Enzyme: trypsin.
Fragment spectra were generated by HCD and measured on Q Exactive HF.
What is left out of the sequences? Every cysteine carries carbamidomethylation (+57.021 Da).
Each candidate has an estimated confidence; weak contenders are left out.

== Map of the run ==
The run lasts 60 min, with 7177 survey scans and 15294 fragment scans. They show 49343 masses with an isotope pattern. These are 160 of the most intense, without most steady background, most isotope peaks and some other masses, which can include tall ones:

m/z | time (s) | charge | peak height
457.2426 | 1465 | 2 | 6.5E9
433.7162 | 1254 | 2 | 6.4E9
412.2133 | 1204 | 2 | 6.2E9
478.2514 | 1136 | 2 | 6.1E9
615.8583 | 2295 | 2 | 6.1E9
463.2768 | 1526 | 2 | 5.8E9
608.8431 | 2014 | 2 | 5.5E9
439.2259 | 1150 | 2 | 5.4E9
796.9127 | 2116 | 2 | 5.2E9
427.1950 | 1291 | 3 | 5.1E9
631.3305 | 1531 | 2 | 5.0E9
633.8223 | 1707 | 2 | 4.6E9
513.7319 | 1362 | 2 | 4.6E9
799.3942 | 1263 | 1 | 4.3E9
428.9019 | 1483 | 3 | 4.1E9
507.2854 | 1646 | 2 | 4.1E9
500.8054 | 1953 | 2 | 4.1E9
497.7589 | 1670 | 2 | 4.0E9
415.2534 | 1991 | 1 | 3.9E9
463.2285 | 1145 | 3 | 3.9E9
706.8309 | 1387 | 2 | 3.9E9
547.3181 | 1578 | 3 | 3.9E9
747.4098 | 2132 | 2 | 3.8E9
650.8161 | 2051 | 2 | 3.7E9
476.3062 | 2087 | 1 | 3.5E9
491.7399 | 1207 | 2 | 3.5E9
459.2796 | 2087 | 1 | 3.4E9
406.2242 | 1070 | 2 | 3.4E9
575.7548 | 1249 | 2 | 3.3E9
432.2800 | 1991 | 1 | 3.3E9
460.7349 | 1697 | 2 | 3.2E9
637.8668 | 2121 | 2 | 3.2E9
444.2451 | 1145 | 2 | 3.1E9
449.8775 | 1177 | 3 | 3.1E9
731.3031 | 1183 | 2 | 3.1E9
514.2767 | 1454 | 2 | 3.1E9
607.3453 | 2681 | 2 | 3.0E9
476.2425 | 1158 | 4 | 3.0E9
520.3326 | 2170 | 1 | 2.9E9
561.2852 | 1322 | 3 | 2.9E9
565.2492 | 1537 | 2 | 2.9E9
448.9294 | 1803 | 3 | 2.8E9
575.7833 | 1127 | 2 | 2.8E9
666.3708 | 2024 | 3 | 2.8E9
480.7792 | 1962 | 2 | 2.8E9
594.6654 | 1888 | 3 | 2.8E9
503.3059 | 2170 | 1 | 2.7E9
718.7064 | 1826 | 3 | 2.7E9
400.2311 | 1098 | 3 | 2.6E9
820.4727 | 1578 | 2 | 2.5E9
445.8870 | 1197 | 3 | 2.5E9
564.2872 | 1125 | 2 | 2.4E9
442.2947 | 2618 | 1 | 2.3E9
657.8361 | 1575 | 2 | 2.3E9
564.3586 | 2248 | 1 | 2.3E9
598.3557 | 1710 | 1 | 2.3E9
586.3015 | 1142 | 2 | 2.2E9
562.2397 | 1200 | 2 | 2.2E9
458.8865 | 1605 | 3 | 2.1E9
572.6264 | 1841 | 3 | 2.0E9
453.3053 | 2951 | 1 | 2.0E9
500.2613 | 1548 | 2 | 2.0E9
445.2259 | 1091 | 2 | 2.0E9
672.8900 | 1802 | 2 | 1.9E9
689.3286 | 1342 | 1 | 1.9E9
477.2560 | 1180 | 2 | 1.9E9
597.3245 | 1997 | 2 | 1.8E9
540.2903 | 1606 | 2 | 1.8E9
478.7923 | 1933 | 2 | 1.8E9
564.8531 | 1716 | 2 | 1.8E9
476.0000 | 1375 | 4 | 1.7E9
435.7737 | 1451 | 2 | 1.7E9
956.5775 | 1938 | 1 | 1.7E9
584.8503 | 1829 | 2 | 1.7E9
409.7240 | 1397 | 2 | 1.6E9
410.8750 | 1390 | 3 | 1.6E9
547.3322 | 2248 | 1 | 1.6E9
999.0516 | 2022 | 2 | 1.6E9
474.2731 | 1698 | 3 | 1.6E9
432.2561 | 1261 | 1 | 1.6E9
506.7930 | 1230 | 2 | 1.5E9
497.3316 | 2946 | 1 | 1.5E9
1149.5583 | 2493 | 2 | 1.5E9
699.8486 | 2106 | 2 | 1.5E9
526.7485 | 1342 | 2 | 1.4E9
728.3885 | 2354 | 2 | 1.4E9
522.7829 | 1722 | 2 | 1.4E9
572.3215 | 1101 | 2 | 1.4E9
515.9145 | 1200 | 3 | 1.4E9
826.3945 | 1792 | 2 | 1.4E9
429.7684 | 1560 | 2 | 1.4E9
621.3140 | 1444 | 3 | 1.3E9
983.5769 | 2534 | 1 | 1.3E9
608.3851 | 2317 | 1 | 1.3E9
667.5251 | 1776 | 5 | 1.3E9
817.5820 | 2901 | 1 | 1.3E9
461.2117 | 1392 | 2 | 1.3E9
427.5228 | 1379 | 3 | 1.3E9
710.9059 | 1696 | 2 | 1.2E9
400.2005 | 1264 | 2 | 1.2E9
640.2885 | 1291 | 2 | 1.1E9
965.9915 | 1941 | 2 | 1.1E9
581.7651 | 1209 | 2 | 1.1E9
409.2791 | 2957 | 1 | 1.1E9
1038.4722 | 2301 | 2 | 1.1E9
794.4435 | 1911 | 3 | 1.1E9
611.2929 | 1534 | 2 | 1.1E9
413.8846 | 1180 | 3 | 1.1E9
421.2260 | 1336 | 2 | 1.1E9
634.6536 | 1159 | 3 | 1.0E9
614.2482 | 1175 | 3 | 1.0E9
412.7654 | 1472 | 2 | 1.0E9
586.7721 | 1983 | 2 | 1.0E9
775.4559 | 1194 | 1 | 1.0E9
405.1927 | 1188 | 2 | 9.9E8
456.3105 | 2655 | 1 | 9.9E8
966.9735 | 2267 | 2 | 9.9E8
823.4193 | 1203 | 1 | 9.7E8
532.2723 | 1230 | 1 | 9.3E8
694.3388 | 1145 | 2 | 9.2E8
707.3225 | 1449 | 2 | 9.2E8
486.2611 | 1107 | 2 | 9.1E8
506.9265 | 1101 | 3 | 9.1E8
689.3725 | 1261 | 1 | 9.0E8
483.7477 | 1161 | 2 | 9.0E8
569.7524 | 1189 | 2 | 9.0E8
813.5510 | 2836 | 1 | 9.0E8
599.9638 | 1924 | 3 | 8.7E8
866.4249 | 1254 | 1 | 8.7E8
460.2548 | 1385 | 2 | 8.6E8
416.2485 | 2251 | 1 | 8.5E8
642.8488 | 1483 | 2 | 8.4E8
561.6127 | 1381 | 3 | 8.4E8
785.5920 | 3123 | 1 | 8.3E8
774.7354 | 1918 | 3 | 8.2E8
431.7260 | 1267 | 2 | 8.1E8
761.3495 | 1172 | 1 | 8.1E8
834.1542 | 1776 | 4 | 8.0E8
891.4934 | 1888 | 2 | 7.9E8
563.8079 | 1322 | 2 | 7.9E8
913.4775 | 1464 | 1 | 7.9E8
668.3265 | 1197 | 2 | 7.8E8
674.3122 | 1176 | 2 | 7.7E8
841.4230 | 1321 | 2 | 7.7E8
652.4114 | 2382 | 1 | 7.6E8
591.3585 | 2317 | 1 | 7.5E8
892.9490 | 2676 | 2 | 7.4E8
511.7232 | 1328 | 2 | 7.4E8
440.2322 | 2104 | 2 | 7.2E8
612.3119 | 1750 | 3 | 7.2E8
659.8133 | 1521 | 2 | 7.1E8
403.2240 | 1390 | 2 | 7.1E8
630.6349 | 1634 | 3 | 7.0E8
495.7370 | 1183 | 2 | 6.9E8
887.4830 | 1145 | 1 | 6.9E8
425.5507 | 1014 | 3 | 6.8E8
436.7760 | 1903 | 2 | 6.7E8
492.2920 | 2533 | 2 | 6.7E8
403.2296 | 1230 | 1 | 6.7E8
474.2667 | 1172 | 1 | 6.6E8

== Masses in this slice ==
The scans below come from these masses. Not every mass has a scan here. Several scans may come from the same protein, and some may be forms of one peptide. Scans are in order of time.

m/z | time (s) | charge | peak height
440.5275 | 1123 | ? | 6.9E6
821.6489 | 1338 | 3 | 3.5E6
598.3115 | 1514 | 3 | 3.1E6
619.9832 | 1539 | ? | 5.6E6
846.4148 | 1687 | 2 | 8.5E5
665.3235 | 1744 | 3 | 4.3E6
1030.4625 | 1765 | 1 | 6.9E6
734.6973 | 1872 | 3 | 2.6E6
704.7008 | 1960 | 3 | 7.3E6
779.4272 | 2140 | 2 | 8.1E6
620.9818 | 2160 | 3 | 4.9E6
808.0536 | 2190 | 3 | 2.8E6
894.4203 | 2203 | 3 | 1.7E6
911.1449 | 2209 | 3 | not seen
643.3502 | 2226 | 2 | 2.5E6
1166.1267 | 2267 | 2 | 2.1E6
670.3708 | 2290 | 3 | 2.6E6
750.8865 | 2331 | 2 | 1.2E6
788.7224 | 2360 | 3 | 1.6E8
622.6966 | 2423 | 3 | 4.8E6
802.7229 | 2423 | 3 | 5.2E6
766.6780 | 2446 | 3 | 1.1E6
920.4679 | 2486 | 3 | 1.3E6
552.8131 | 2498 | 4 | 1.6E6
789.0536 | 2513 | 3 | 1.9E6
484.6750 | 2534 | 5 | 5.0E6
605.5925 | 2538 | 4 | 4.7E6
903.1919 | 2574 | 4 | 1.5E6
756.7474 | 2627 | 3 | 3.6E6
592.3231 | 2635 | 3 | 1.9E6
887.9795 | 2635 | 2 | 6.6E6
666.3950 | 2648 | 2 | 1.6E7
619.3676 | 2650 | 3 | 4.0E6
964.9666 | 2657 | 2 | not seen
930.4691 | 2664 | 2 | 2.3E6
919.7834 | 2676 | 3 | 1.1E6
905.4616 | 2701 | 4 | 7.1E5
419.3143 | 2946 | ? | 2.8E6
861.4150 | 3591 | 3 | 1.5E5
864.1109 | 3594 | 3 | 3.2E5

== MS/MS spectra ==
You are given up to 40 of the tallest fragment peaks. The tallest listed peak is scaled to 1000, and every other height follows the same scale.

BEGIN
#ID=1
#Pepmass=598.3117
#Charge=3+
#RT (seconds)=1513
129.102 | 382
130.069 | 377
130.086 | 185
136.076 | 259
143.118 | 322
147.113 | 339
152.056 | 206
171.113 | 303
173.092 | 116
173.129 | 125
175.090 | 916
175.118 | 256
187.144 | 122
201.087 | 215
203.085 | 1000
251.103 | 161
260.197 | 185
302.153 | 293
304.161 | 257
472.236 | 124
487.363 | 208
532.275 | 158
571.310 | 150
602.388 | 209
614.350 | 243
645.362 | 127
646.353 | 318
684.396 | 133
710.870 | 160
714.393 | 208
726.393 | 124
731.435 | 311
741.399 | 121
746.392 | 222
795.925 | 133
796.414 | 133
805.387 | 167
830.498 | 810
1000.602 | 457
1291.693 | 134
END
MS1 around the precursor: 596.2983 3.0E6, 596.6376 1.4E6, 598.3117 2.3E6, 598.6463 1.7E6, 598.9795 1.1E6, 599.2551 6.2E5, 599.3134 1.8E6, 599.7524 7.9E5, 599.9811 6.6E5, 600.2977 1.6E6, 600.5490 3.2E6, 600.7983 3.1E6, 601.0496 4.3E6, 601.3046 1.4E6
Marked peaks:
  147.113 y1
  260.197 y2
  487.363 y4
  602.388 y5
  731.435 y6
  830.498 y7
  1000.602 y9
  1291.693 y12
  646.353 y12²⁺
  710.870 y13²⁺
  746.392 y14²⁺
  795.925 y15²⁺
  203.085 b2
  302.153 b3
  129.102 y1-H2O
  130.086 y1-NH3
  614.350 y12-CH4SO²⁺
  714.393 y14-CH4SO²⁺
  175.090 a2
  143.118 int(AV-CO)
  171.113 int(AV)
  173.092 int(AE-CO)
  201.087 int(AE)
Putative peptide: MAVAESGM[+15.9949]GIVEDKVIK [99%]

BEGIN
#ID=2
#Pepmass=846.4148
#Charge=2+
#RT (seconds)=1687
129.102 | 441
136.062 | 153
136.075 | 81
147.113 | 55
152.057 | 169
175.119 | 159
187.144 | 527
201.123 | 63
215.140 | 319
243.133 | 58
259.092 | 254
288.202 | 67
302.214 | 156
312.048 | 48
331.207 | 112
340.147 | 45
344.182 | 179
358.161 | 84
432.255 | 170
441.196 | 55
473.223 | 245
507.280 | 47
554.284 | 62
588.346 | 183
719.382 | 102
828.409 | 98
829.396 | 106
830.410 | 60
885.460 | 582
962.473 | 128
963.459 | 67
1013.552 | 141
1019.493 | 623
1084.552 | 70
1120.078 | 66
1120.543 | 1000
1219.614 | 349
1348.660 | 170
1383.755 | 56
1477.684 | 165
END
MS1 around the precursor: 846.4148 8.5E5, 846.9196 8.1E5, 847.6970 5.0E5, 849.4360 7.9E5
Marked peaks:
  175.119 y1
  288.202 y2
  432.255 y4
  588.346 y6
  719.382 y7
  962.473 y9
  1019.493 y10
  1120.543 y11
  1219.614 y12
  1348.660 y13
  1477.684 y14
  215.140 b2
  344.182 b3
  473.223 b4
  830.410 y8-NH3
  554.284 b5-H2O
  187.144 a2
  201.123 int(VT)
  243.133 int(LE)
  259.092 int(EE)
  340.147 int(EEV-H2O)
  358.161 int(EEV)
Putative peptide: TLEEVTGDQMGVSGLR [99%]

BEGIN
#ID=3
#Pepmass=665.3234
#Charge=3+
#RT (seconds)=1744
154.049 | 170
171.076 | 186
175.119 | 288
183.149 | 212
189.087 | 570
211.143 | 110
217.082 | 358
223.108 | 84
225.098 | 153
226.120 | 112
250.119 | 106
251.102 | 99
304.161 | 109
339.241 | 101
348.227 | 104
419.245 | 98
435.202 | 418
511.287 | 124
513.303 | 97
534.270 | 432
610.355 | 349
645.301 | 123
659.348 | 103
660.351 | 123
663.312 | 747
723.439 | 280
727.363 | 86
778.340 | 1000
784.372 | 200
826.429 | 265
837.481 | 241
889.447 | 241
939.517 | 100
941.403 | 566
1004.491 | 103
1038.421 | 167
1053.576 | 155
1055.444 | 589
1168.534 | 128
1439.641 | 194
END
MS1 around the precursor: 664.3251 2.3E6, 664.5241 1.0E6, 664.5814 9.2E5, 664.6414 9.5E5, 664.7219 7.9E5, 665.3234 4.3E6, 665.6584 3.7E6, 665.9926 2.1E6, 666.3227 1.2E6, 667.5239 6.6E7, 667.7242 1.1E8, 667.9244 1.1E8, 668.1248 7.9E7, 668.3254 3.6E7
Marked peaks:
  175.119 y1
  304.161 y2
  941.403 y7
  1055.444 y8
  1168.534 y9
  1439.641 y12
  784.372 y13²⁺
  889.447 y15²⁺
  217.082 b2
  727.363 b7
  826.429 b8
  939.517 b9
  1038.421 y8-NH3
  189.087 a2
  183.149 int(PI-CO)
  211.143 int(PI)
  339.241 int(PIK)
  511.287 int(PIKGD)
  610.355 int(PIKGDV)
Putative peptide: SEPIKGDVLNFDEVM[+15.9949]ER [99%]

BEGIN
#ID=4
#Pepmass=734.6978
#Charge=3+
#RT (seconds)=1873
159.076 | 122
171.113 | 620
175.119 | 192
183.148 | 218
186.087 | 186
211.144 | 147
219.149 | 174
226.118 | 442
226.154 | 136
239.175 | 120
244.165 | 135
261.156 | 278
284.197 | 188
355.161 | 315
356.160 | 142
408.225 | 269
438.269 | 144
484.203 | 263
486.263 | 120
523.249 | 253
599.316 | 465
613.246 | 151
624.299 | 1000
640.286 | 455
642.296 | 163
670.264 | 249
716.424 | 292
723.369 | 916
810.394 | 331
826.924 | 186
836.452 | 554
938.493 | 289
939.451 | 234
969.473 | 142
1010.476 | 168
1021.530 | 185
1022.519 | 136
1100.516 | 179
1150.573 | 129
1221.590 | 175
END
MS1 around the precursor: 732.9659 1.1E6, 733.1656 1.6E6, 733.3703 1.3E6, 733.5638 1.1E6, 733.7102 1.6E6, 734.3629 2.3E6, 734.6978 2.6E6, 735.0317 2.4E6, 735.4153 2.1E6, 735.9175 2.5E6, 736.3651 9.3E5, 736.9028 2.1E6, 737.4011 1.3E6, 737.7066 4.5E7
Marked peaks:
  244.165 y2
  599.316 y6
  938.493 y9
  186.087 b2
  642.296 b6
  969.473 b9
  1100.516 b10
  226.154 y2-H2O
Putative peptide: GQFGH[+15.9949]VVIDMYPLEPGSNPK with an M+1 precursor [70%]; else other [30%]

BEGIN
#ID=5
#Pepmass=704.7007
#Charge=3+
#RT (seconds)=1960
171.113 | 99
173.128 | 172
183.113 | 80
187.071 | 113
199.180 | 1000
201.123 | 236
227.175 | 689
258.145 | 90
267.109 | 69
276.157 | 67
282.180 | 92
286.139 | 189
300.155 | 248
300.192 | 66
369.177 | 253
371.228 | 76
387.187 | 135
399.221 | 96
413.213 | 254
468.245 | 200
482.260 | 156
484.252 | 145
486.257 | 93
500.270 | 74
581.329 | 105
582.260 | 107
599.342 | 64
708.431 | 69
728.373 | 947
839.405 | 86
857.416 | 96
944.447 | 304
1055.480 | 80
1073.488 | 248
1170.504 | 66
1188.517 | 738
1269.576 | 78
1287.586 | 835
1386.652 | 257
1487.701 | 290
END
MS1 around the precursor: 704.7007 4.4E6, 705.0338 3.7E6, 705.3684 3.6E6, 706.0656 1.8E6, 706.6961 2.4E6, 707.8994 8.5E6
Marked peaks:
  276.157 y2
  413.213 y3
  484.252 y4
  728.373 y6
  857.416 y7
  944.447 y8
  1073.488 y9
  1188.517 y10
  1287.586 y11
  1386.652 y12
  227.175 b2
  258.145 y2-H2O
  839.405 y7-H2O
  1055.480 y9-H2O
  1170.504 y10-H2O
  1269.576 y11-H2O
  708.431 b7-H2O
  199.180 a2
  171.113 int(IG)
  267.109 int(HE)
  300.155 int(GE[+14.0157]V)
  387.187 int(GE[+14.0157]VS)
Putative peptide: ILIGE[+14.0157]VSVVDESEPFAHEK [65%]; else other [35%]

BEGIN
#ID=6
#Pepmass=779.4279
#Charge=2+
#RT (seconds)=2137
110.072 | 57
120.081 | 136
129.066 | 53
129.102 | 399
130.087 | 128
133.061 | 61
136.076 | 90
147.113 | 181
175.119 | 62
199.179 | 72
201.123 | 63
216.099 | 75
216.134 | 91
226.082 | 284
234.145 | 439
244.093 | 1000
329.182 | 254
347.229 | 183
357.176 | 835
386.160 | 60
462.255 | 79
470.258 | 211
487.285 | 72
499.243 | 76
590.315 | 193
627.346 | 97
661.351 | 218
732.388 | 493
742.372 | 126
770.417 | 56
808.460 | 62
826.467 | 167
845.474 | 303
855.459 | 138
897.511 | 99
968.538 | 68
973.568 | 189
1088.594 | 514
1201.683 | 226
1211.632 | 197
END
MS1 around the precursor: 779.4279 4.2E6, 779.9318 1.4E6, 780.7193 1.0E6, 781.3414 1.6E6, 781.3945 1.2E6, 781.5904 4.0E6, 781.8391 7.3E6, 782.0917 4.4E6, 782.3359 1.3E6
Marked peaks:
  147.113 y1
  234.145 y2
  347.229 y3
  462.255 y4
  590.315 y6
  661.351 y7
  732.388 y8
  845.474 y9
  973.568 y10
  487.285 y10²⁺
  1088.594 y11
  1201.683 y12
  244.093 b2
  357.176 b3
  470.258 b4
  826.467 b7
  897.511 b8
  968.538 b9
  1211.632 b12
  129.102 y1-H2O
  130.087 y1-NH3
  216.134 y2-H2O
  226.082 b2-H2O
  808.460 b7-H2O
  216.099 a2
  329.182 a3
  770.417 precursor-H2O²⁺
  129.066 int(AG)
  201.123 int(IS)
Putative peptide: [+27.9949]-SQLIDKIAAGADISK [70%]; else S[+27.9949]QLIDKIAAGADISK [15%]
Localization is not certain.

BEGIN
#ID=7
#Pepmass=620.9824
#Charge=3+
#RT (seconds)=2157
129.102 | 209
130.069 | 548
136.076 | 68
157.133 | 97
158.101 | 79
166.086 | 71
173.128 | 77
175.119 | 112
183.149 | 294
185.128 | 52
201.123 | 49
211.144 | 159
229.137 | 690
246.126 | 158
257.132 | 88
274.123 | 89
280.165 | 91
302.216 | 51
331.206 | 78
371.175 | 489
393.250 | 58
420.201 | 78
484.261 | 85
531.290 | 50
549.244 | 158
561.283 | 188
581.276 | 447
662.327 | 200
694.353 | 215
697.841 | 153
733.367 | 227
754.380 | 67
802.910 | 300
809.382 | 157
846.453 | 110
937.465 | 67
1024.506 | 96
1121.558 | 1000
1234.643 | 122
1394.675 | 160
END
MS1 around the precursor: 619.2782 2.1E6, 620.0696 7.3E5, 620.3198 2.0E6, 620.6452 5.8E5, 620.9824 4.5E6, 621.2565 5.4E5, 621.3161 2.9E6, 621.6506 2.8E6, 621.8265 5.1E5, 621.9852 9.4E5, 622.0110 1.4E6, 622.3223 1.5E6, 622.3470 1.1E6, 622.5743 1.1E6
Marked peaks:
  175.119 y1
  420.201 y3
  549.244 y4
  662.327 y5
  733.367 y6
  846.453 y7
  185.128 b2
  157.133 a2
Putative peptide: ALVEAN[+0.9840]GDIELAIENMR with an M+2 precursor [90%]

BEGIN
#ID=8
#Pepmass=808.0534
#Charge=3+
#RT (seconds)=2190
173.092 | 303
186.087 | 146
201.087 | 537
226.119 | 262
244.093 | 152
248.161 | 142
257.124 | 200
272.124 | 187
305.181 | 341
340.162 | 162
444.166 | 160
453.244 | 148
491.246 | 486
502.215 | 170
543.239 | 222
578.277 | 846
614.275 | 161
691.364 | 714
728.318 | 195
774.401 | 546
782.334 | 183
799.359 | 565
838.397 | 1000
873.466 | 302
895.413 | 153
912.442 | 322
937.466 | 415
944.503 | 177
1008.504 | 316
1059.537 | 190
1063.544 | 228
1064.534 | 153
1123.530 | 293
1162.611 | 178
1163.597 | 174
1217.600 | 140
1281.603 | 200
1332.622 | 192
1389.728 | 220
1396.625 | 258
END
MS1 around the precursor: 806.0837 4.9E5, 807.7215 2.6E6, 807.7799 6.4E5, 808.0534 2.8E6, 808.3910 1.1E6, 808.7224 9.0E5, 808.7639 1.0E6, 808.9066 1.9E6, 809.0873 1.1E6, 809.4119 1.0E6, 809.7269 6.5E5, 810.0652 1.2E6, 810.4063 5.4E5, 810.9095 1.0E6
Marked peaks:
  305.181 y3
  491.246 y5
  578.277 y6
  691.364 y7
  838.397 y8
  937.466 y9
  1008.504 y10
  1123.530 y11
  1281.603 y13
  1396.625 y14
  201.087 b2
  272.124 b3
  543.239 b6
  614.275 b7
  728.318 b8
  799.359 b9
  912.442 b10
  774.401 y8-CH4SO
  873.466 y9-CH4SO
  944.503 y10-CH4SO
  1059.537 y11-CH4SO
  1217.600 y13-CH4SO
  1332.622 y14-CH4SO
  782.334 b9-NH3
  895.413 b10-NH3
  173.092 a2
  186.087 int(AN)
  244.093 int(AGD)
  257.124 int(ANA)
Putative peptide: AEAGDVANAIIDGTDAVM[+15.9949]LSGESAK with an M+1 precursor [99%]

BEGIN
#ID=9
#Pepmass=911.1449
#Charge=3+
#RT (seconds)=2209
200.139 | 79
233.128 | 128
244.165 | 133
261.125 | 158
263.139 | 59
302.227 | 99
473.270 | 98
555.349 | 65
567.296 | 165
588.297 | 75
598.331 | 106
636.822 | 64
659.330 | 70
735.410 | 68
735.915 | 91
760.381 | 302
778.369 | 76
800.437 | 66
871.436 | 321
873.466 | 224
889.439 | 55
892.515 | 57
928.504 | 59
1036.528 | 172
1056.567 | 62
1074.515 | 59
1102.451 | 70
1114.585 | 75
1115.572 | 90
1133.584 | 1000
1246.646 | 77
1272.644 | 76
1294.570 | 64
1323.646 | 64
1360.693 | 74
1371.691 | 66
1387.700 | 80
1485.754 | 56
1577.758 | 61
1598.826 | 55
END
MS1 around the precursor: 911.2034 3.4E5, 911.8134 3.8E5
Marked peaks: no assignments
Putative peptide: no confident match

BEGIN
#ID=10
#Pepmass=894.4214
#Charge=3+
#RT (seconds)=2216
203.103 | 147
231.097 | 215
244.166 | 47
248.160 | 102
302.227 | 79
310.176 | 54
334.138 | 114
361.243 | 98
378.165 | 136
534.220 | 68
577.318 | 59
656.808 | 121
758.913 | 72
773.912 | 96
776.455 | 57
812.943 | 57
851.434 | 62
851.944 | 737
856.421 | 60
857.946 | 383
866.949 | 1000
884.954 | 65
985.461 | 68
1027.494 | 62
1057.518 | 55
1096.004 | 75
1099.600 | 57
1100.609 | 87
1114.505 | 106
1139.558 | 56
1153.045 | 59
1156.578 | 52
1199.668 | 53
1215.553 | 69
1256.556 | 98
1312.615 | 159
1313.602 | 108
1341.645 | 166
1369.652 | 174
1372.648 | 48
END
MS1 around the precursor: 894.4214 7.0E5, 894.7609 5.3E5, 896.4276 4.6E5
Marked peaks: no assignments
Putative peptide: no confident match

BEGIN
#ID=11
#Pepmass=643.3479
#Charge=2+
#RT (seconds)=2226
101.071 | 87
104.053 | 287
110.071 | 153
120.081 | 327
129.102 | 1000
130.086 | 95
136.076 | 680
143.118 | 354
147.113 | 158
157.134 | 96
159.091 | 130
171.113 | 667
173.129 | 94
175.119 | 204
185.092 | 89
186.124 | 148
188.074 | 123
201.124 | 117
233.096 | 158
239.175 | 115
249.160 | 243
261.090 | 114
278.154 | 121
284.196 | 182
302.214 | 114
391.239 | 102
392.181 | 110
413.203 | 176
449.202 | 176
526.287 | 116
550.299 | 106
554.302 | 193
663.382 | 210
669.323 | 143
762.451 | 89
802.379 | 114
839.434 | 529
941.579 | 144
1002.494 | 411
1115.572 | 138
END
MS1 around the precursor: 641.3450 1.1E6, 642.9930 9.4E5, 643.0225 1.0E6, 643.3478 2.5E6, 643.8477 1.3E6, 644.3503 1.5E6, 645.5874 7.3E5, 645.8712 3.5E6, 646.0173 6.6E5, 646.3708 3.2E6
Marked peaks:
  147.113 y1
  554.302 y4
  669.323 y5
  839.434 y7
  1002.494 y8
  1115.572 y9
  171.113 b2
  284.196 b3
  129.102 y1-H2O
  130.086 y1-NH3
  143.118 a2
  449.202 int(YGID)
  104.053 immonium M
  120.081 immonium F
  136.076 immonium Y
Putative peptide: VALYGIDFLM[+15.9949]K [99%]

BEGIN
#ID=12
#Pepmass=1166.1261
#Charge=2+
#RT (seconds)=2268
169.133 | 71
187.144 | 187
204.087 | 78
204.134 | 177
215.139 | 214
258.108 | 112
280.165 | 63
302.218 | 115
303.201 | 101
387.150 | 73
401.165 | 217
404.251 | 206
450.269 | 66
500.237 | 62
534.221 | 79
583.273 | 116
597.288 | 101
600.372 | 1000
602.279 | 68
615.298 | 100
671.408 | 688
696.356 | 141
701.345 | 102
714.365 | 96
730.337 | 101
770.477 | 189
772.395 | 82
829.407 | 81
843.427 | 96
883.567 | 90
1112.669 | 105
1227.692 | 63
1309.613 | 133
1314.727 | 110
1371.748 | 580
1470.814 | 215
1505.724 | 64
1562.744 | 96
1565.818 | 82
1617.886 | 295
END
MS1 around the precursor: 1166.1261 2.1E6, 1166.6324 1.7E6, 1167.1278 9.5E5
Marked peaks:
  204.134 y2
  1112.669 y11
  1227.692 y12
  1314.727 y13
  1371.748 y14
  1470.814 y15
  1617.886 y16
  215.139 b2
  615.298 b6
  714.365 b7
  597.288 b6-H2O
  696.356 b7-H2O
  843.427 b8-H2O
  187.144 a2
  387.150 int(GDDV)
  401.165 int(IGDD)
Putative peptide: TIIGDDVFVGSDSQLVAPVTIGK [90%]

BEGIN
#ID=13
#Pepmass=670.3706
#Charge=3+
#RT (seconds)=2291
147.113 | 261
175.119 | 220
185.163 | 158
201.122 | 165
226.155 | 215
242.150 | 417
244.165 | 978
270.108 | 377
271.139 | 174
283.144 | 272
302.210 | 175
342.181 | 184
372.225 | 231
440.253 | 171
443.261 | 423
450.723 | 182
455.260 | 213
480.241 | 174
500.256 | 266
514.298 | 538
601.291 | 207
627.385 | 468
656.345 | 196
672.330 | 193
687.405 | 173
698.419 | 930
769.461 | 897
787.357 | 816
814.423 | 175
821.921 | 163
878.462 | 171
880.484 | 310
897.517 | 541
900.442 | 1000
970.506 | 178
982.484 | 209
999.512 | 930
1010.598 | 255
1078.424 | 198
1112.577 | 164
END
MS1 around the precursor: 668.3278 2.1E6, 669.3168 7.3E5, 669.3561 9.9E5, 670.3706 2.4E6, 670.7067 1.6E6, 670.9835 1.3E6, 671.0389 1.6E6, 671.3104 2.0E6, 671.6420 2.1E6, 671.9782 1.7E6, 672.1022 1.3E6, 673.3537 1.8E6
Marked peaks:
  147.113 y1
  244.165 y2
  372.225 y4
  443.261 y5
  514.298 y6
  627.385 y7
  698.419 y8
  769.461 y9
  897.517 y10
  1010.598 y11
  601.291 b6
  672.330 b7
  787.357 b8
  900.442 b9
  450.723 b9²⁺
  999.512 b10
  500.256 b10²⁺
  656.345 b13²⁺
  226.155 y2-H2O
  880.484 y10-NH3
  270.108 b3-H2O
  982.484 b10-NH3
  242.150 int(LQ)
  271.139 int(QAA)
Putative peptide: DATNKAADIVLQAAIAAGAPK [99%]

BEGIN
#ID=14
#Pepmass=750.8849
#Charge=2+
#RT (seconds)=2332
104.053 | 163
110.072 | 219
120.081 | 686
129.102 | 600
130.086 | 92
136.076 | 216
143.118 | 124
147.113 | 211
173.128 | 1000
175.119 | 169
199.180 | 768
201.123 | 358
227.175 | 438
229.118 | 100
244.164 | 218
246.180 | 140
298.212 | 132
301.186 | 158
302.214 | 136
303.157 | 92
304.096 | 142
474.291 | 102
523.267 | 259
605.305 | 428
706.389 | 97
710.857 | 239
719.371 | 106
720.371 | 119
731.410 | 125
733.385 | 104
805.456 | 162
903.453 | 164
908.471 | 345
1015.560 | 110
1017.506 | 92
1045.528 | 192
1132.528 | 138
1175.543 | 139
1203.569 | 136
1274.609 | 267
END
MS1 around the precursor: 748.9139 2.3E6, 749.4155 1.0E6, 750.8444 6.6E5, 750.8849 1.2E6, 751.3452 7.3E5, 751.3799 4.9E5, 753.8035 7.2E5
Marked peaks: no assignments
Putative peptide: not identified

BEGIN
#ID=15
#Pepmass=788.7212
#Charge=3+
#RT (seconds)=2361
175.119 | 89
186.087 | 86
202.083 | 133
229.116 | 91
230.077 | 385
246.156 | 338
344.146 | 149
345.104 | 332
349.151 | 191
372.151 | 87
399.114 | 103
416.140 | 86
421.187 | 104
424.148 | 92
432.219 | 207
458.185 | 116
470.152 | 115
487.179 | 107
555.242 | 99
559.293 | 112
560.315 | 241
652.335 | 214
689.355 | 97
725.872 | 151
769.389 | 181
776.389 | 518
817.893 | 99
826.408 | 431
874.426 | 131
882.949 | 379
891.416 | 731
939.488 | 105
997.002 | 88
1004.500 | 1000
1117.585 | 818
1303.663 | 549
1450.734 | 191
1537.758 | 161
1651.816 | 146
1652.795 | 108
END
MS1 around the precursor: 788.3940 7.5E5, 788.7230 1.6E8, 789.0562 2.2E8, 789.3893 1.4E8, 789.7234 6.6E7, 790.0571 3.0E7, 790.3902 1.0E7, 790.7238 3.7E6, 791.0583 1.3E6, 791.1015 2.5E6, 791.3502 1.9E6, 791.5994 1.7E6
Marked peaks:
  175.119 y1
  246.156 y2
  432.219 y4
  560.315 y5
  689.355 y6
  776.389 y7
  891.416 y8
  1004.500 y9
  1117.585 y10
  559.293 y10²⁺
  1303.663 y11
  652.335 y11²⁺
  1450.734 y12
  725.872 y12²⁺
  1537.758 y13
  769.389 y13²⁺
  1651.816 y14
  826.408 y14²⁺
  882.949 y15²⁺
  939.488 y16²⁺
  997.002 y17²⁺
  372.151 b4
  487.179 b5
  817.893 y14-NH3²⁺
  470.152 b5-NH3
  186.087 int(AN)
  202.083 int(NS)
  229.116 int(DL)
  230.077 int(ND)
  344.146 int(DDL)
  345.104 int(NDD)
  349.151 int(NSF)
  416.140 int(ANDD)
  421.187 int(SFW)
  458.185 int(NDDL)
Putative peptide: AANDDLLNSFWLLDSEKGEAR [99%]

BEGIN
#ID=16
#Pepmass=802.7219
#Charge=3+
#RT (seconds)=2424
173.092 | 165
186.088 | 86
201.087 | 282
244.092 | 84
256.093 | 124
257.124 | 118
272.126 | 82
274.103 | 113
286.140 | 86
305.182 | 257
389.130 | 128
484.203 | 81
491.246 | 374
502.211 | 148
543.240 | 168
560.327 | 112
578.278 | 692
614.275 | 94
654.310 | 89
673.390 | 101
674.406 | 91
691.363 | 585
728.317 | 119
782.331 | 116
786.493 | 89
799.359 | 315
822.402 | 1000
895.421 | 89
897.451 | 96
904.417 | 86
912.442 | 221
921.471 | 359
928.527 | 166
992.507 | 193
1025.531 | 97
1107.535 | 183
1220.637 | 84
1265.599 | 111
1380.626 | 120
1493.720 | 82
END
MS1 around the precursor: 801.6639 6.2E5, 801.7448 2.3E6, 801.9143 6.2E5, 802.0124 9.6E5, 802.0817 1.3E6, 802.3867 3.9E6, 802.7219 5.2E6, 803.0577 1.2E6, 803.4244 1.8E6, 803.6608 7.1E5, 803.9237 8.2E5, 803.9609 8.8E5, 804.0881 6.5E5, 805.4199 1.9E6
Marked peaks:
  305.182 y3
  491.246 y5
  578.278 y6
  691.363 y7
  822.402 y8
  921.471 y9
  992.507 y10
  1107.535 y11
  1265.599 y13
  1380.626 y14
  1493.720 y15
  201.087 b2
  272.126 b3
  543.240 b6
  614.275 b7
  728.317 b8
  799.359 b9
  912.442 b10
  1025.531 b11
  782.331 b9-NH3
  895.421 b10-NH3
  173.092 a2
  186.088 int(AN)
  244.092 int(AGD)
  256.093 int(DGT-H2O)
  257.124 int(ANA)
  274.103 int(DGT)
  286.140 int(DVA)
  389.130 int(DGTD)
Putative peptide: AEAGDVANAIIDGTDAVMLSGESAK with an M+1 precursor [99%]

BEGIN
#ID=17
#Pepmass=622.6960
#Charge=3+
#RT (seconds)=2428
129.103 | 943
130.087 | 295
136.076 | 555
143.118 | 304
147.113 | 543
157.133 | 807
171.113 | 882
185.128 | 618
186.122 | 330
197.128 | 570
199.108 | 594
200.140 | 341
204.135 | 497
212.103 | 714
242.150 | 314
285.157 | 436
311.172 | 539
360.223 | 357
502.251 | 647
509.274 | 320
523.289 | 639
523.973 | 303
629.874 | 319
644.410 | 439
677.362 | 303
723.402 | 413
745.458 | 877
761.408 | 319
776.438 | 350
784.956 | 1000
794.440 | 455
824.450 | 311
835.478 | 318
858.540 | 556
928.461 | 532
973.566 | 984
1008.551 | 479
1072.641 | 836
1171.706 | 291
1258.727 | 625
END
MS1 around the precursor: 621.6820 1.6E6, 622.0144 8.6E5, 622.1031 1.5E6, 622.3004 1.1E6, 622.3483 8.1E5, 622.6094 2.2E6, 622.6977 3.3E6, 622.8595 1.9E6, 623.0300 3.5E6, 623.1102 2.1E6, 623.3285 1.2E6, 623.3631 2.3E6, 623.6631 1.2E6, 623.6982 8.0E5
Marked peaks:
  147.113 y1
  644.410 y5
  745.458 y6
  858.540 y7
  973.566 y8
  1072.641 y9
  1171.706 y10
  1258.727 y11
  629.874 y11²⁺
  784.956 y14²⁺
  835.478 y15²⁺
  197.128 b2
  509.274 b5
  794.440 b8
  129.103 y1-H2O
  130.087 y1-NH3
  677.362 b7-H2O
  776.438 b8-H2O
  171.113 int(PT-CO)
  199.108 int(PT)
  212.103 int(PN)
  311.172 int(PNV)
Putative peptide: VPTPNVSVVDLTVRLEK [99%]

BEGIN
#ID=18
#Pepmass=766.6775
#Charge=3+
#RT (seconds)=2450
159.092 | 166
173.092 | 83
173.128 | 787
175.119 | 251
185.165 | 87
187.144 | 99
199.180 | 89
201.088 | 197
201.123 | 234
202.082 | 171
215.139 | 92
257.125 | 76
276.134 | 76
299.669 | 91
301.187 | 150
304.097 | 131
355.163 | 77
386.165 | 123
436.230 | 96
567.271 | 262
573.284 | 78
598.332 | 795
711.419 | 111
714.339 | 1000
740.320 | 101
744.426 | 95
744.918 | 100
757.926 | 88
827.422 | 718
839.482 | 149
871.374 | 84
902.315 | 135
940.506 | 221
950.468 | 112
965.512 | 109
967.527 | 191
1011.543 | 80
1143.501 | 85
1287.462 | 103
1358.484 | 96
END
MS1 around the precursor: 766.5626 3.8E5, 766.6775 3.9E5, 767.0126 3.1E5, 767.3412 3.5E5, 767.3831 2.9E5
Marked peaks: no assignments
Putative peptide: no confident match

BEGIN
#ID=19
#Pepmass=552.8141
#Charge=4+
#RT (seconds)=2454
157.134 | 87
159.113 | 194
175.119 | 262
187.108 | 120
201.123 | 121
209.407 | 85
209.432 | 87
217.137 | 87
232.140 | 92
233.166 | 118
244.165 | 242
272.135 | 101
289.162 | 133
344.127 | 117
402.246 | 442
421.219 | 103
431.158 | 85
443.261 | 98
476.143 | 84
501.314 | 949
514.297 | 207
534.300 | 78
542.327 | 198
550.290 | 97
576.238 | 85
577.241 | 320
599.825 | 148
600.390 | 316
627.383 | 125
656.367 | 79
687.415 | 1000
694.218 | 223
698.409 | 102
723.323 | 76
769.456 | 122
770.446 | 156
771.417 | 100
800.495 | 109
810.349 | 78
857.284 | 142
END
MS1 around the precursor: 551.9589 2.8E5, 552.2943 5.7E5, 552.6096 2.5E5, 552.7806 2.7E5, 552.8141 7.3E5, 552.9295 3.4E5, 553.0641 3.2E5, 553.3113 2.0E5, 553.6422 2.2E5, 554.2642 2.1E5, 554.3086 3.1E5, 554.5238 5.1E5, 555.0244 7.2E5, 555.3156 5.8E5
Against scan 13, this peptide measures about 199.14 Da heavier. The peaks in common include that scan's y2, y5, y6, y7 and y9. Shifted by that mass, divided by the ion's charge: that scan's b9²⁺ to 550.290 (b11²⁺ here), b10²⁺ to 599.825 (b12²⁺ here).
Marked peaks:
  244.165 y2
  443.261 y5
  514.297 y6
  627.383 y7
  769.456 y9
  550.290 b11²⁺
  599.825 b12²⁺
  656.367 b13²⁺
Putative peptide: AKDATNKAADIVLQAAIAAGAPK [90%]

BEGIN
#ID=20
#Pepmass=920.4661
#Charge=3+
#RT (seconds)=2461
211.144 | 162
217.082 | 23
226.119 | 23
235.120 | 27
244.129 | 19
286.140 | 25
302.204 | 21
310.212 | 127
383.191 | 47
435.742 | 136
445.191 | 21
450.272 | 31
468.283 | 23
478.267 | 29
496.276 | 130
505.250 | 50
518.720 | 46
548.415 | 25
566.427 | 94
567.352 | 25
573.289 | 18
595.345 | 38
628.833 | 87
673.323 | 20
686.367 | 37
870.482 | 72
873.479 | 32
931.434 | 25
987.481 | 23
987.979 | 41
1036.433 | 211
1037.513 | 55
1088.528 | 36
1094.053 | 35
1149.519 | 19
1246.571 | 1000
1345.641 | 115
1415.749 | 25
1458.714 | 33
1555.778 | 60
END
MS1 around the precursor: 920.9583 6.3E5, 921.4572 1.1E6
Marked peaks:
  870.482 y7
  435.742 y7²⁺
  628.833 y11²⁺
  931.434 y16²⁺
  987.979 y17²⁺
  1037.513 y18²⁺
  1094.053 y19²⁺
  217.082 b2
  445.191 b4
  573.289 b5
  686.367 b6
Putative peptide: TDLDKLVIEMETN[+0.9840]GTIDPEEAIRR [85%]; else other [15%]

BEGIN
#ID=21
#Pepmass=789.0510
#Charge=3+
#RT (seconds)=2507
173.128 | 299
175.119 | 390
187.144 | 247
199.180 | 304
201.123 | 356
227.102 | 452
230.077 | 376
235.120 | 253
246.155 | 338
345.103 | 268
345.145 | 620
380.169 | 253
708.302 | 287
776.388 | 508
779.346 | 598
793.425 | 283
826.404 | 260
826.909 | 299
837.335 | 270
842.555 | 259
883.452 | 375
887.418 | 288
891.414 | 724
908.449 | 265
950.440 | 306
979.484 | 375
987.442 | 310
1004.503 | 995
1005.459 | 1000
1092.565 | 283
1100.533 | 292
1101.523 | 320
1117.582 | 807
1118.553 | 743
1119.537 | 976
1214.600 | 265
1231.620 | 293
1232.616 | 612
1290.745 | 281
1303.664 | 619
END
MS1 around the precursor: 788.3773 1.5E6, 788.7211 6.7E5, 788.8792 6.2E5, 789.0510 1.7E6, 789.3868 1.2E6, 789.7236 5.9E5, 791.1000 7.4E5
Compared with scan 15, this peptide measures about 0.99 Da heavier. Shared peaks include scan 15's y1, y2, y7, y8, y9, y10 and y11. Shifted by that mass, divided by the ion's charge: that scan's y14²⁺ to 826.909, y15²⁺ to 883.452.
Marked peaks:
  175.119 y1
  246.155 y2
  776.388 y7
  891.414 y8
  1004.503 y9
  1117.582 y10
  1303.664 y11
  826.909 y14²⁺
  883.452 y15²⁺
  345.103 int(NDD)
Putative peptide: AANDDLLN[+0.9840]SFWLLDSEKGEAR [50%]; else AANDDLLNSFWLLDSEKGEAR with an M+1 precursor [20%]; else AAN[+0.9840]DDLLNSFWLLDSEKGEAR [15%]; else other [15%]

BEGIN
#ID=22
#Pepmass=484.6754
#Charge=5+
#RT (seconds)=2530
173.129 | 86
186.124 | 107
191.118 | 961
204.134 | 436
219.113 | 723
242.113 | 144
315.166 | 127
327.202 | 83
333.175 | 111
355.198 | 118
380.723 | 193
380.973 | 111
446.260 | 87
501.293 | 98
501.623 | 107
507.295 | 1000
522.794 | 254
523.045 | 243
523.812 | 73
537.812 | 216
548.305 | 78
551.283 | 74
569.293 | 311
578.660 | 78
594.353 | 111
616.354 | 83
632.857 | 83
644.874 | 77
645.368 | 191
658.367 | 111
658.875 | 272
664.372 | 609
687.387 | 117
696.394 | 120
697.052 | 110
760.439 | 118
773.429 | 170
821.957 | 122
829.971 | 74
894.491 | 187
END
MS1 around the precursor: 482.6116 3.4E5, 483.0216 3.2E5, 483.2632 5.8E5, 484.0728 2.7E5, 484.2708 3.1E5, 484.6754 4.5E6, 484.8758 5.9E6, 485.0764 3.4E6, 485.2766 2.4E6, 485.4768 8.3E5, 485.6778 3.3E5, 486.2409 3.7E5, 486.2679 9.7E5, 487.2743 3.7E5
Marked peaks:
  204.134 y2
  333.175 y3
  446.260 y4
  632.857 y11²⁺
  760.439 y13²⁺
  507.295 y13³⁺
  578.660 y15³⁺
  616.354 y16³⁺
  645.368 y17³⁺
  664.372 y18³⁺
  219.113 b2
  186.124 y2-H2O
  315.166 y3-H2O
  191.118 a2
  242.113 int(PGS)
  355.198 int(LPGS)
  569.293 int(PGSLVD)
Putative peptide: AFLPGSLVDVRPVRDTLHLEGK [99%]

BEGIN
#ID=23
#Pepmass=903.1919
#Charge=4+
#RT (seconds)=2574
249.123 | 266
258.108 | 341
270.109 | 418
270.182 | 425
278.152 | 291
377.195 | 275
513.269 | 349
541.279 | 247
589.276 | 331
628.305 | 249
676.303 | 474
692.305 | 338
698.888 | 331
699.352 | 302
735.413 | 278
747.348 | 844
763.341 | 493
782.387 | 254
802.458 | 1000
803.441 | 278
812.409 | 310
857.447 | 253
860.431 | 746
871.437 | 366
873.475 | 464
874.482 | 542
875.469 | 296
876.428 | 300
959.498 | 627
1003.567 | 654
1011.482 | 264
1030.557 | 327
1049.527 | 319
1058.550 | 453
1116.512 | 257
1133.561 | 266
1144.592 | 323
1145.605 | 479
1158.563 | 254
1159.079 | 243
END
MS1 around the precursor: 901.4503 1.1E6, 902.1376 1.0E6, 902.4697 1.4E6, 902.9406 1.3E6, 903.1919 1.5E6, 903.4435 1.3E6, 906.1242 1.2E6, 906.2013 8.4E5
Marked peaks:
  377.195 y3
  589.276 y5
  676.303 y6
  747.348 y7
  860.431 y8
  959.498 y9
  1058.550 y10
  513.269 b6
  782.387 b9-H2O
  258.108 int(GAE)
  270.182 int(LVG)
Putative peptide: AAGAELVGMEDLADQIKKGEM[+15.9949]NFDVVIASPDAMR with an M+2 precursor [40%]; else AAGAELVGM[+15.9949]EDLADQIKKGEMNFDVVIASPDAMR with an M+2 precursor [20%]; else other [40%]
Localization is not certain.

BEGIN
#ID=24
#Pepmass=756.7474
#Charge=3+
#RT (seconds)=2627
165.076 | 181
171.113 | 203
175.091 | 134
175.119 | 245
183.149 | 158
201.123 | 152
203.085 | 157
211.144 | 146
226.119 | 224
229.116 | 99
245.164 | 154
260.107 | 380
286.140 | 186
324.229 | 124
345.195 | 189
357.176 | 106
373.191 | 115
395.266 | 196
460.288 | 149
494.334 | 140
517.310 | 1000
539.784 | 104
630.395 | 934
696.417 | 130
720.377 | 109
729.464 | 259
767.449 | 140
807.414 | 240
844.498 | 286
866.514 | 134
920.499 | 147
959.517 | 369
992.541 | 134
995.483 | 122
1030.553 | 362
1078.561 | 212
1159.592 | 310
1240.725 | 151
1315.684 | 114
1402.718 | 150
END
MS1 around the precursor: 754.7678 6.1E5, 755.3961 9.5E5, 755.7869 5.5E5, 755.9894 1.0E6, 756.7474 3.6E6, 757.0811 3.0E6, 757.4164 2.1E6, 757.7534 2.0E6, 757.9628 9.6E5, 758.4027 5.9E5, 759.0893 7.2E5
Marked peaks:
  175.119 y1
  460.288 y4
  517.310 y5
  630.395 y6
  729.464 y7
  844.498 y8
  959.517 y9
  1030.553 y10
  1159.592 y11
  1315.684 y13
  1402.718 y14
  203.085 b2
  260.107 b3
  373.191 b4
  696.417 b7
  767.449 b8
  866.514 b9
  175.091 a2
  345.195 a4
  171.113 int(GL)
  183.149 int(LP-CO)
  201.123 int(VE-CO)
  211.144 int(LP)
  229.116 int(VE)
  286.140 int(GVE)
  324.229 int(LPL)
  357.176 int(GVEA)
  395.266 int(PLLA)
  494.334 int(PLLAV)
Putative peptide: AMGLPLLAVSGVEADDVIGTLAR [99%]

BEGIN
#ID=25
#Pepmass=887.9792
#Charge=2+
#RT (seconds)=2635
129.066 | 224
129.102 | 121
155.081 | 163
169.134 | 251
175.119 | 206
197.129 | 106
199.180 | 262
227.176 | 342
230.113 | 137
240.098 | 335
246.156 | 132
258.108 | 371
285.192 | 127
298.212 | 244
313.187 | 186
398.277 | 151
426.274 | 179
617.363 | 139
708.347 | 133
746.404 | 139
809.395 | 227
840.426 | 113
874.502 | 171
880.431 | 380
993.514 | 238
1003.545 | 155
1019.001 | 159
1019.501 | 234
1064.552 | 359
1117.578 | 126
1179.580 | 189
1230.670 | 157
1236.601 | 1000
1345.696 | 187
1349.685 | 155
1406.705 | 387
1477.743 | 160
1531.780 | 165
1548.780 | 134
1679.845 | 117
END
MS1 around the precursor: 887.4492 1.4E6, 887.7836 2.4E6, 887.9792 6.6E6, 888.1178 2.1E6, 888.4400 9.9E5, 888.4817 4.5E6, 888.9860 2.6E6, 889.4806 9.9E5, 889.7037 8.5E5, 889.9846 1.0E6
Marked peaks:
  175.119 y1
  246.156 y2
  708.347 y5
  809.395 y6
  880.431 y7
  993.514 y8
  1064.552 y9
  1179.580 y10
  1236.601 y11
  1349.685 y12
  1406.705 y13
  1477.743 y14
  1548.780 y15
  227.176 b2
  298.212 b3
  426.274 b5
  199.180 a2
  398.277 a5
  129.066 int(AG)
  313.187 int(LAAG)
Putative peptide: LLAAGIGDALATWFEAR [99%]
Likely co-fragmented peptide: EQIGPVTQEFWDNLEKETEVLR [z=3] - b2 258.108, y5 617.363, y6 746.404, y7 874.502, y8 1003.545, y10 1230.670, y11 1345.696, y12 1531.780

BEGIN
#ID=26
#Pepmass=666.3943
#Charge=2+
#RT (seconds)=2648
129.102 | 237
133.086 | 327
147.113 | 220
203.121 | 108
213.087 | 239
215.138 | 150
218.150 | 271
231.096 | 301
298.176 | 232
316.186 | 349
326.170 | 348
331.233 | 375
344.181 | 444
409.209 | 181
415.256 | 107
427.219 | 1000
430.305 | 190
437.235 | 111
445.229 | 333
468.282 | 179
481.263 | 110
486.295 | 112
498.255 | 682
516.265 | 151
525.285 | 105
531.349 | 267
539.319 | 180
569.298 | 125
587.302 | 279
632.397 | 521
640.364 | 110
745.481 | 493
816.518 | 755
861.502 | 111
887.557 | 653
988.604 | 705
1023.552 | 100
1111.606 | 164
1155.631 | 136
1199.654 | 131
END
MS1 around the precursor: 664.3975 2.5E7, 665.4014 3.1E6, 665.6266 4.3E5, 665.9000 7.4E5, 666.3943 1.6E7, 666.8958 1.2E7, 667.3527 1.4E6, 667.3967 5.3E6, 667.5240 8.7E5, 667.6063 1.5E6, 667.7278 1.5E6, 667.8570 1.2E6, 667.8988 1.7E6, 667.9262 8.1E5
Marked peaks:
  147.113 y1
  218.150 y2
  331.233 y3
  430.305 y4
  531.349 y5
  632.397 y6
  745.481 y7
  816.518 y8
  887.557 y9
  988.604 y10
  231.096 b2
  344.181 b3
  445.229 b4
  516.265 b5
  587.302 b6
  129.102 y1-H2O
  486.295 y10-NH3²⁺
  213.087 b2-H2O
  326.170 b3-H2O
  427.219 b4-H2O
  498.255 b5-H2O
  569.298 b6-H2O
  316.186 a3
  215.138 int(TL)
  415.256 int(ITTV)
Putative peptide: [+27.9949]-TTLTAAITTVLAK [85%]; else other [15%]

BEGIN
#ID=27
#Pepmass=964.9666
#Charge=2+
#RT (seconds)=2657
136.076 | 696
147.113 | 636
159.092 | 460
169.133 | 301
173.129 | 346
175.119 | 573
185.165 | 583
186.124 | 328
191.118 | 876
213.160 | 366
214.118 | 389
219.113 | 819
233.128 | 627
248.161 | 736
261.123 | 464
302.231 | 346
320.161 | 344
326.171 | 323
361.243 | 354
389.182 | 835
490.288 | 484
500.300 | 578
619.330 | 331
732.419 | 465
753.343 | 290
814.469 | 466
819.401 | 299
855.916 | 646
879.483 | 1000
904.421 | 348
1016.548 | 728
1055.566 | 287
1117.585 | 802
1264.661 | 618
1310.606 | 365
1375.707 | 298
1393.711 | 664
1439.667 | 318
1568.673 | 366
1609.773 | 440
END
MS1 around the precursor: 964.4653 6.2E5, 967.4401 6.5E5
Marked peaks: no assignments
Putative peptide: unknown

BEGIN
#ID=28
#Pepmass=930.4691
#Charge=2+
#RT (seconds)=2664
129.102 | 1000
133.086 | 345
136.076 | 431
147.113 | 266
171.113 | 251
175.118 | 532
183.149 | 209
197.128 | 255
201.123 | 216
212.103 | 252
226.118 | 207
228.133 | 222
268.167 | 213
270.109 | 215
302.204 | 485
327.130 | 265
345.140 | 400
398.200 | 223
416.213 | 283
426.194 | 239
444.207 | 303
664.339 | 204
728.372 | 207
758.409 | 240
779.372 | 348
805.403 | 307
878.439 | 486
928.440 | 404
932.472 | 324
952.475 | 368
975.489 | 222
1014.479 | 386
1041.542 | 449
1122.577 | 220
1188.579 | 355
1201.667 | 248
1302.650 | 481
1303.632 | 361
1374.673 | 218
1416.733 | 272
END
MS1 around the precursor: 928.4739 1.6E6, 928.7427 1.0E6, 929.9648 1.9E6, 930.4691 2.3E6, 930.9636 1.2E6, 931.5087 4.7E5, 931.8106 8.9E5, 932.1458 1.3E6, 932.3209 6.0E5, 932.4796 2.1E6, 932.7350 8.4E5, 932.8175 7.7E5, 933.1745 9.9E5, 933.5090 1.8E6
Marked peaks:
  175.118 y1
  975.489 y8
  1374.673 y12
  779.372 y14-NH3²⁺
Putative peptide: ALVEANGDIELAIENMR with an M+2 precursor [25%]; else ALVEAN[+0.9840]GDIELAIENMR with an M+1 precursor [15%]; else other [60%]
The 1 Da shift has two readings: isotope or deamidation.

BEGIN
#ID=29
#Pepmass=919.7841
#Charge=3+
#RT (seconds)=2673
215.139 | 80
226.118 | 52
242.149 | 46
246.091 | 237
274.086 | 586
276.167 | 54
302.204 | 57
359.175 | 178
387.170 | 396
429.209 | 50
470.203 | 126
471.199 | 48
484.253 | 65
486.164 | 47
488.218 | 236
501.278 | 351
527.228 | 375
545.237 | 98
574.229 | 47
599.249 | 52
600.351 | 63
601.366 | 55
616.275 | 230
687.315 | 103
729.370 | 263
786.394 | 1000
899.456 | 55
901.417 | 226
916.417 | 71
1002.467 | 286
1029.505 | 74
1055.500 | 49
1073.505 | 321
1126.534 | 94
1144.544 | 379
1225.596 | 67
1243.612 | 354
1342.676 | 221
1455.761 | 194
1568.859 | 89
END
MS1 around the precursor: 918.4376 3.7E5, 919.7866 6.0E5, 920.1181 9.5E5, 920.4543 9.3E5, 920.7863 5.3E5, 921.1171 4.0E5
Marked peaks:
  276.167 y2
  501.278 y4
  729.370 y6
  786.394 y7
  901.417 y8
  1002.467 y9
  1073.505 y10
  1144.544 y11
  1243.612 y12
  1342.676 y13
  1455.761 y14
  1568.859 y15
  274.086 b2
  387.170 b3
  488.218 b4
  545.237 b5
  616.275 b6
  687.315 b7
  484.253 y4-NH3
  1055.500 y10-H2O
  1126.534 y11-H2O
  1225.596 y12-H2O
  470.203 b4-H2O
  527.228 b5-H2O
  599.249 b6-NH3
  246.091 a2
  359.175 a3
  215.139 int(IT)
  226.118 int(PQ)
  242.149 int(GAI)
Putative peptide: [+27.9949]-NMITGAAQMDGAILVVAATDGPMPQTR [90%]

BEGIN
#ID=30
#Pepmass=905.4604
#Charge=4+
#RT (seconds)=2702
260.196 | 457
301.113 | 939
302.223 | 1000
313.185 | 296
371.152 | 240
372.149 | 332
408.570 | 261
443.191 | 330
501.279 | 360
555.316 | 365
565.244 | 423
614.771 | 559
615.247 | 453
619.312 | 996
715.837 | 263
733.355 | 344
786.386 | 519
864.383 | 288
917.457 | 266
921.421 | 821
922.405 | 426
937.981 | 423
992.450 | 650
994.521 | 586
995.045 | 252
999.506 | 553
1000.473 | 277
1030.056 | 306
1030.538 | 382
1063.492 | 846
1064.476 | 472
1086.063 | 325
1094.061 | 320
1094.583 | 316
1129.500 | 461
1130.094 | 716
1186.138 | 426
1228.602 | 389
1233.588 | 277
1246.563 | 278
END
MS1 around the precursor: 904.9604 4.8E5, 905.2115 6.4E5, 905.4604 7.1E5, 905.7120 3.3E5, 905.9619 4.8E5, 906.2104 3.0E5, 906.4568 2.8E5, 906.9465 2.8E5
Marked peaks:
  260.196 y2
  619.312 y5
  733.355 y6
  864.383 y7
  921.421 y8
  992.450 y9
  1063.492 y10
  1233.588 y12
  937.981 y18²⁺
  994.521 y19²⁺
  1030.056 y20²⁺
  1094.061 y21²⁺
  1186.138 y23²⁺
  301.113 b3
  372.149 b4
  443.191 b5
  615.247 b7
  1246.563 b14
  555.316 y5-CH4SO
  313.185 int(LAQ)
Putative peptide: ANDAAGDGTTTATVLAQAIITEGLKAVAAGMNPM[+15.9949]DLK with an M+2 precursor [60%]; else ANDAAGDGTTTATVLAQAIITEGLKAVAAGMNP[+15.9949]MDLK with an M+2 precursor [30%]
Localization is not certain.

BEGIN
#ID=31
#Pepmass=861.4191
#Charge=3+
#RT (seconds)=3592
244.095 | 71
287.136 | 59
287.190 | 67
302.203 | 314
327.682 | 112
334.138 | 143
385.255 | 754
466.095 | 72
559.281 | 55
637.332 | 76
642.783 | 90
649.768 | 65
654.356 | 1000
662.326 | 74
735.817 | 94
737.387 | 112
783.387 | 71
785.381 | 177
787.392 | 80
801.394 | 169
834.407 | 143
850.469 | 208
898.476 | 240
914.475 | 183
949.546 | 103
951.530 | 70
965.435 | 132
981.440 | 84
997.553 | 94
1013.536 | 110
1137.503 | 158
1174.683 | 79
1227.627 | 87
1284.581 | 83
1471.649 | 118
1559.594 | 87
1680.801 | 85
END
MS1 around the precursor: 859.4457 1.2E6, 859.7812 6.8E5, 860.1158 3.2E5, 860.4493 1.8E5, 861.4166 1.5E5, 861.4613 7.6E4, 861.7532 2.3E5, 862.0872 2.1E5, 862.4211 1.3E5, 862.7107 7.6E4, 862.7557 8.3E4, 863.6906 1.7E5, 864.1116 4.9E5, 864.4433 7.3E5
Marked peaks:
  385.255 y3
  654.356 y6
  327.682 y6²⁺
  801.394 y7
  914.475 y8
  1013.536 y9
  1227.627 y11
  834.407 b8
  965.435 b9
  1137.503 b11
  1284.581 b12
  642.783 b12²⁺
  735.817 b14²⁺
  637.332 y6-NH3
  737.387 y7-CH4SO
  783.387 y7-H2O
  949.546 y9-CH4SO
  334.138 int(DFA)
  662.326 int(PHINAE)
Putative peptide: ATPHINAEMGDFADVVLM[+15.9949]PGDPLR [90%]

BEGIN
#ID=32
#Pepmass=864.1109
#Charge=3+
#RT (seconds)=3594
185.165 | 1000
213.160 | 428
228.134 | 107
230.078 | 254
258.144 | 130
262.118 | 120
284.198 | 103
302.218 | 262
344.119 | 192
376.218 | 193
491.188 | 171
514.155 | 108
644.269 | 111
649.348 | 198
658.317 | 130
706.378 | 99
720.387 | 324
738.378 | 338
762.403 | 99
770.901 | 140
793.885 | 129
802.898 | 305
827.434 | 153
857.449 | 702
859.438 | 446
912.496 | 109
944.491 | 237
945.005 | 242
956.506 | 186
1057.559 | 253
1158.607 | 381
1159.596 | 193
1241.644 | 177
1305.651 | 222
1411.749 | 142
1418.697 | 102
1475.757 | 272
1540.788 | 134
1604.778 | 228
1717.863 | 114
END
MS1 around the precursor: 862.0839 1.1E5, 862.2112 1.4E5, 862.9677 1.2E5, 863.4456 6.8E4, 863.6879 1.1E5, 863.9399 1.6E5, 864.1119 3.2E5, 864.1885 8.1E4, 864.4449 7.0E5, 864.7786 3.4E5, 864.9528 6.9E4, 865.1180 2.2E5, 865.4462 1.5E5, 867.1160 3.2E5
Marked peaks: no assignments
Putative peptide: unidentified

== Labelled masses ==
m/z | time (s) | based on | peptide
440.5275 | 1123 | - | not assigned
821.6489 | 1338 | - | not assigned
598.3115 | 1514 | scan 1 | MAVAESGM[+15.9949]GIVEDKVIK
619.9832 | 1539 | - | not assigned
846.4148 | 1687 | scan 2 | TLEEVTGDQMGVSGLR
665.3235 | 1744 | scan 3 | SEPIKGDVLNFDEVM[+15.9949]ER
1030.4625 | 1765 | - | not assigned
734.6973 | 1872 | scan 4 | GQFGH[+15.9949]VVIDMYPLEPGSNPK with an M+1 precursor (uncertain)
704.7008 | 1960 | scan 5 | ILIGE[+14.0157]VSVVDESEPFAHEK (uncertain)
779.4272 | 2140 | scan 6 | [+27.9949]-SQLIDKIAAGADISK (site uncertain)
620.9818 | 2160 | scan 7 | ALVEAN[+0.9840]GDIELAIENMR with an M+2 precursor
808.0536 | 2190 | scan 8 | AEAGDVANAIIDGTDAVM[+15.9949]LSGESAK with an M+1 precursor
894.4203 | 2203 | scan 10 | not assigned
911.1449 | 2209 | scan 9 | not assigned
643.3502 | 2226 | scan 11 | VALYGIDFLM[+15.9949]K
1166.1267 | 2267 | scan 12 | TIIGDDVFVGSDSQLVAPVTIGK
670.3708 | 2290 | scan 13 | DATNKAADIVLQAAIAAGAPK
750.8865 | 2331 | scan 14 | not assigned
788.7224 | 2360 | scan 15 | AANDDLLNSFWLLDSEKGEAR
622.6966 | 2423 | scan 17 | VPTPNVSVVDLTVRLEK
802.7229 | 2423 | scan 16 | AEAGDVANAIIDGTDAVMLSGESAK with an M+1 precursor
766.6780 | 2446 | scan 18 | not assigned
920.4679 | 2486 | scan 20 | TDLDKLVIEMETN[+0.9840]GTIDPEEAIRR
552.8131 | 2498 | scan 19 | AKDATNKAADIVLQAAIAAGAPK
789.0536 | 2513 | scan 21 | AANDDLLN[+0.9840]SFWLLDSEKGEAR (modification uncertain)
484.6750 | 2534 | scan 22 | AFLPGSLVDVRPVRDTLHLEGK
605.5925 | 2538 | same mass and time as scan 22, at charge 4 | AFLPGSLVDVRPVRDTLHLEGK
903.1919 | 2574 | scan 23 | AAGAELVGMEDLADQIKKGEM[+15.9949]NFDVVIASPDAMR with an M+2 precursor (only a guess)
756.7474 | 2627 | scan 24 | AMGLPLLAVSGVEADDVIGTLAR
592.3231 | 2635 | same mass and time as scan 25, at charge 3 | LLAAGIGDALATWFEAR
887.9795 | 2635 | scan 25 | LLAAGIGDALATWFEAR
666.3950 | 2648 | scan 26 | [+27.9949]-TTLTAAITTVLAK
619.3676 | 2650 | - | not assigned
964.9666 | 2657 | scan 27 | not assigned
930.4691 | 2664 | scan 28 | ALVEANGDIELAIENMR with an M+2 precursor (only a guess)
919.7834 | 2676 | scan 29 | [+27.9949]-NMITGAAQMDGAILVVAATDGPMPQTR
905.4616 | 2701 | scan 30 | ANDAAGDGTTTATVLAQAIITEGLKAVAAGMNPM[+15.9949]DLK with an M+2 precursor (site uncertain)
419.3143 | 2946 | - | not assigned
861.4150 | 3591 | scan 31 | ATPHINAEMGDFADVVLM[+15.9949]PGDPLR
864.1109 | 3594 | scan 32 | not assigned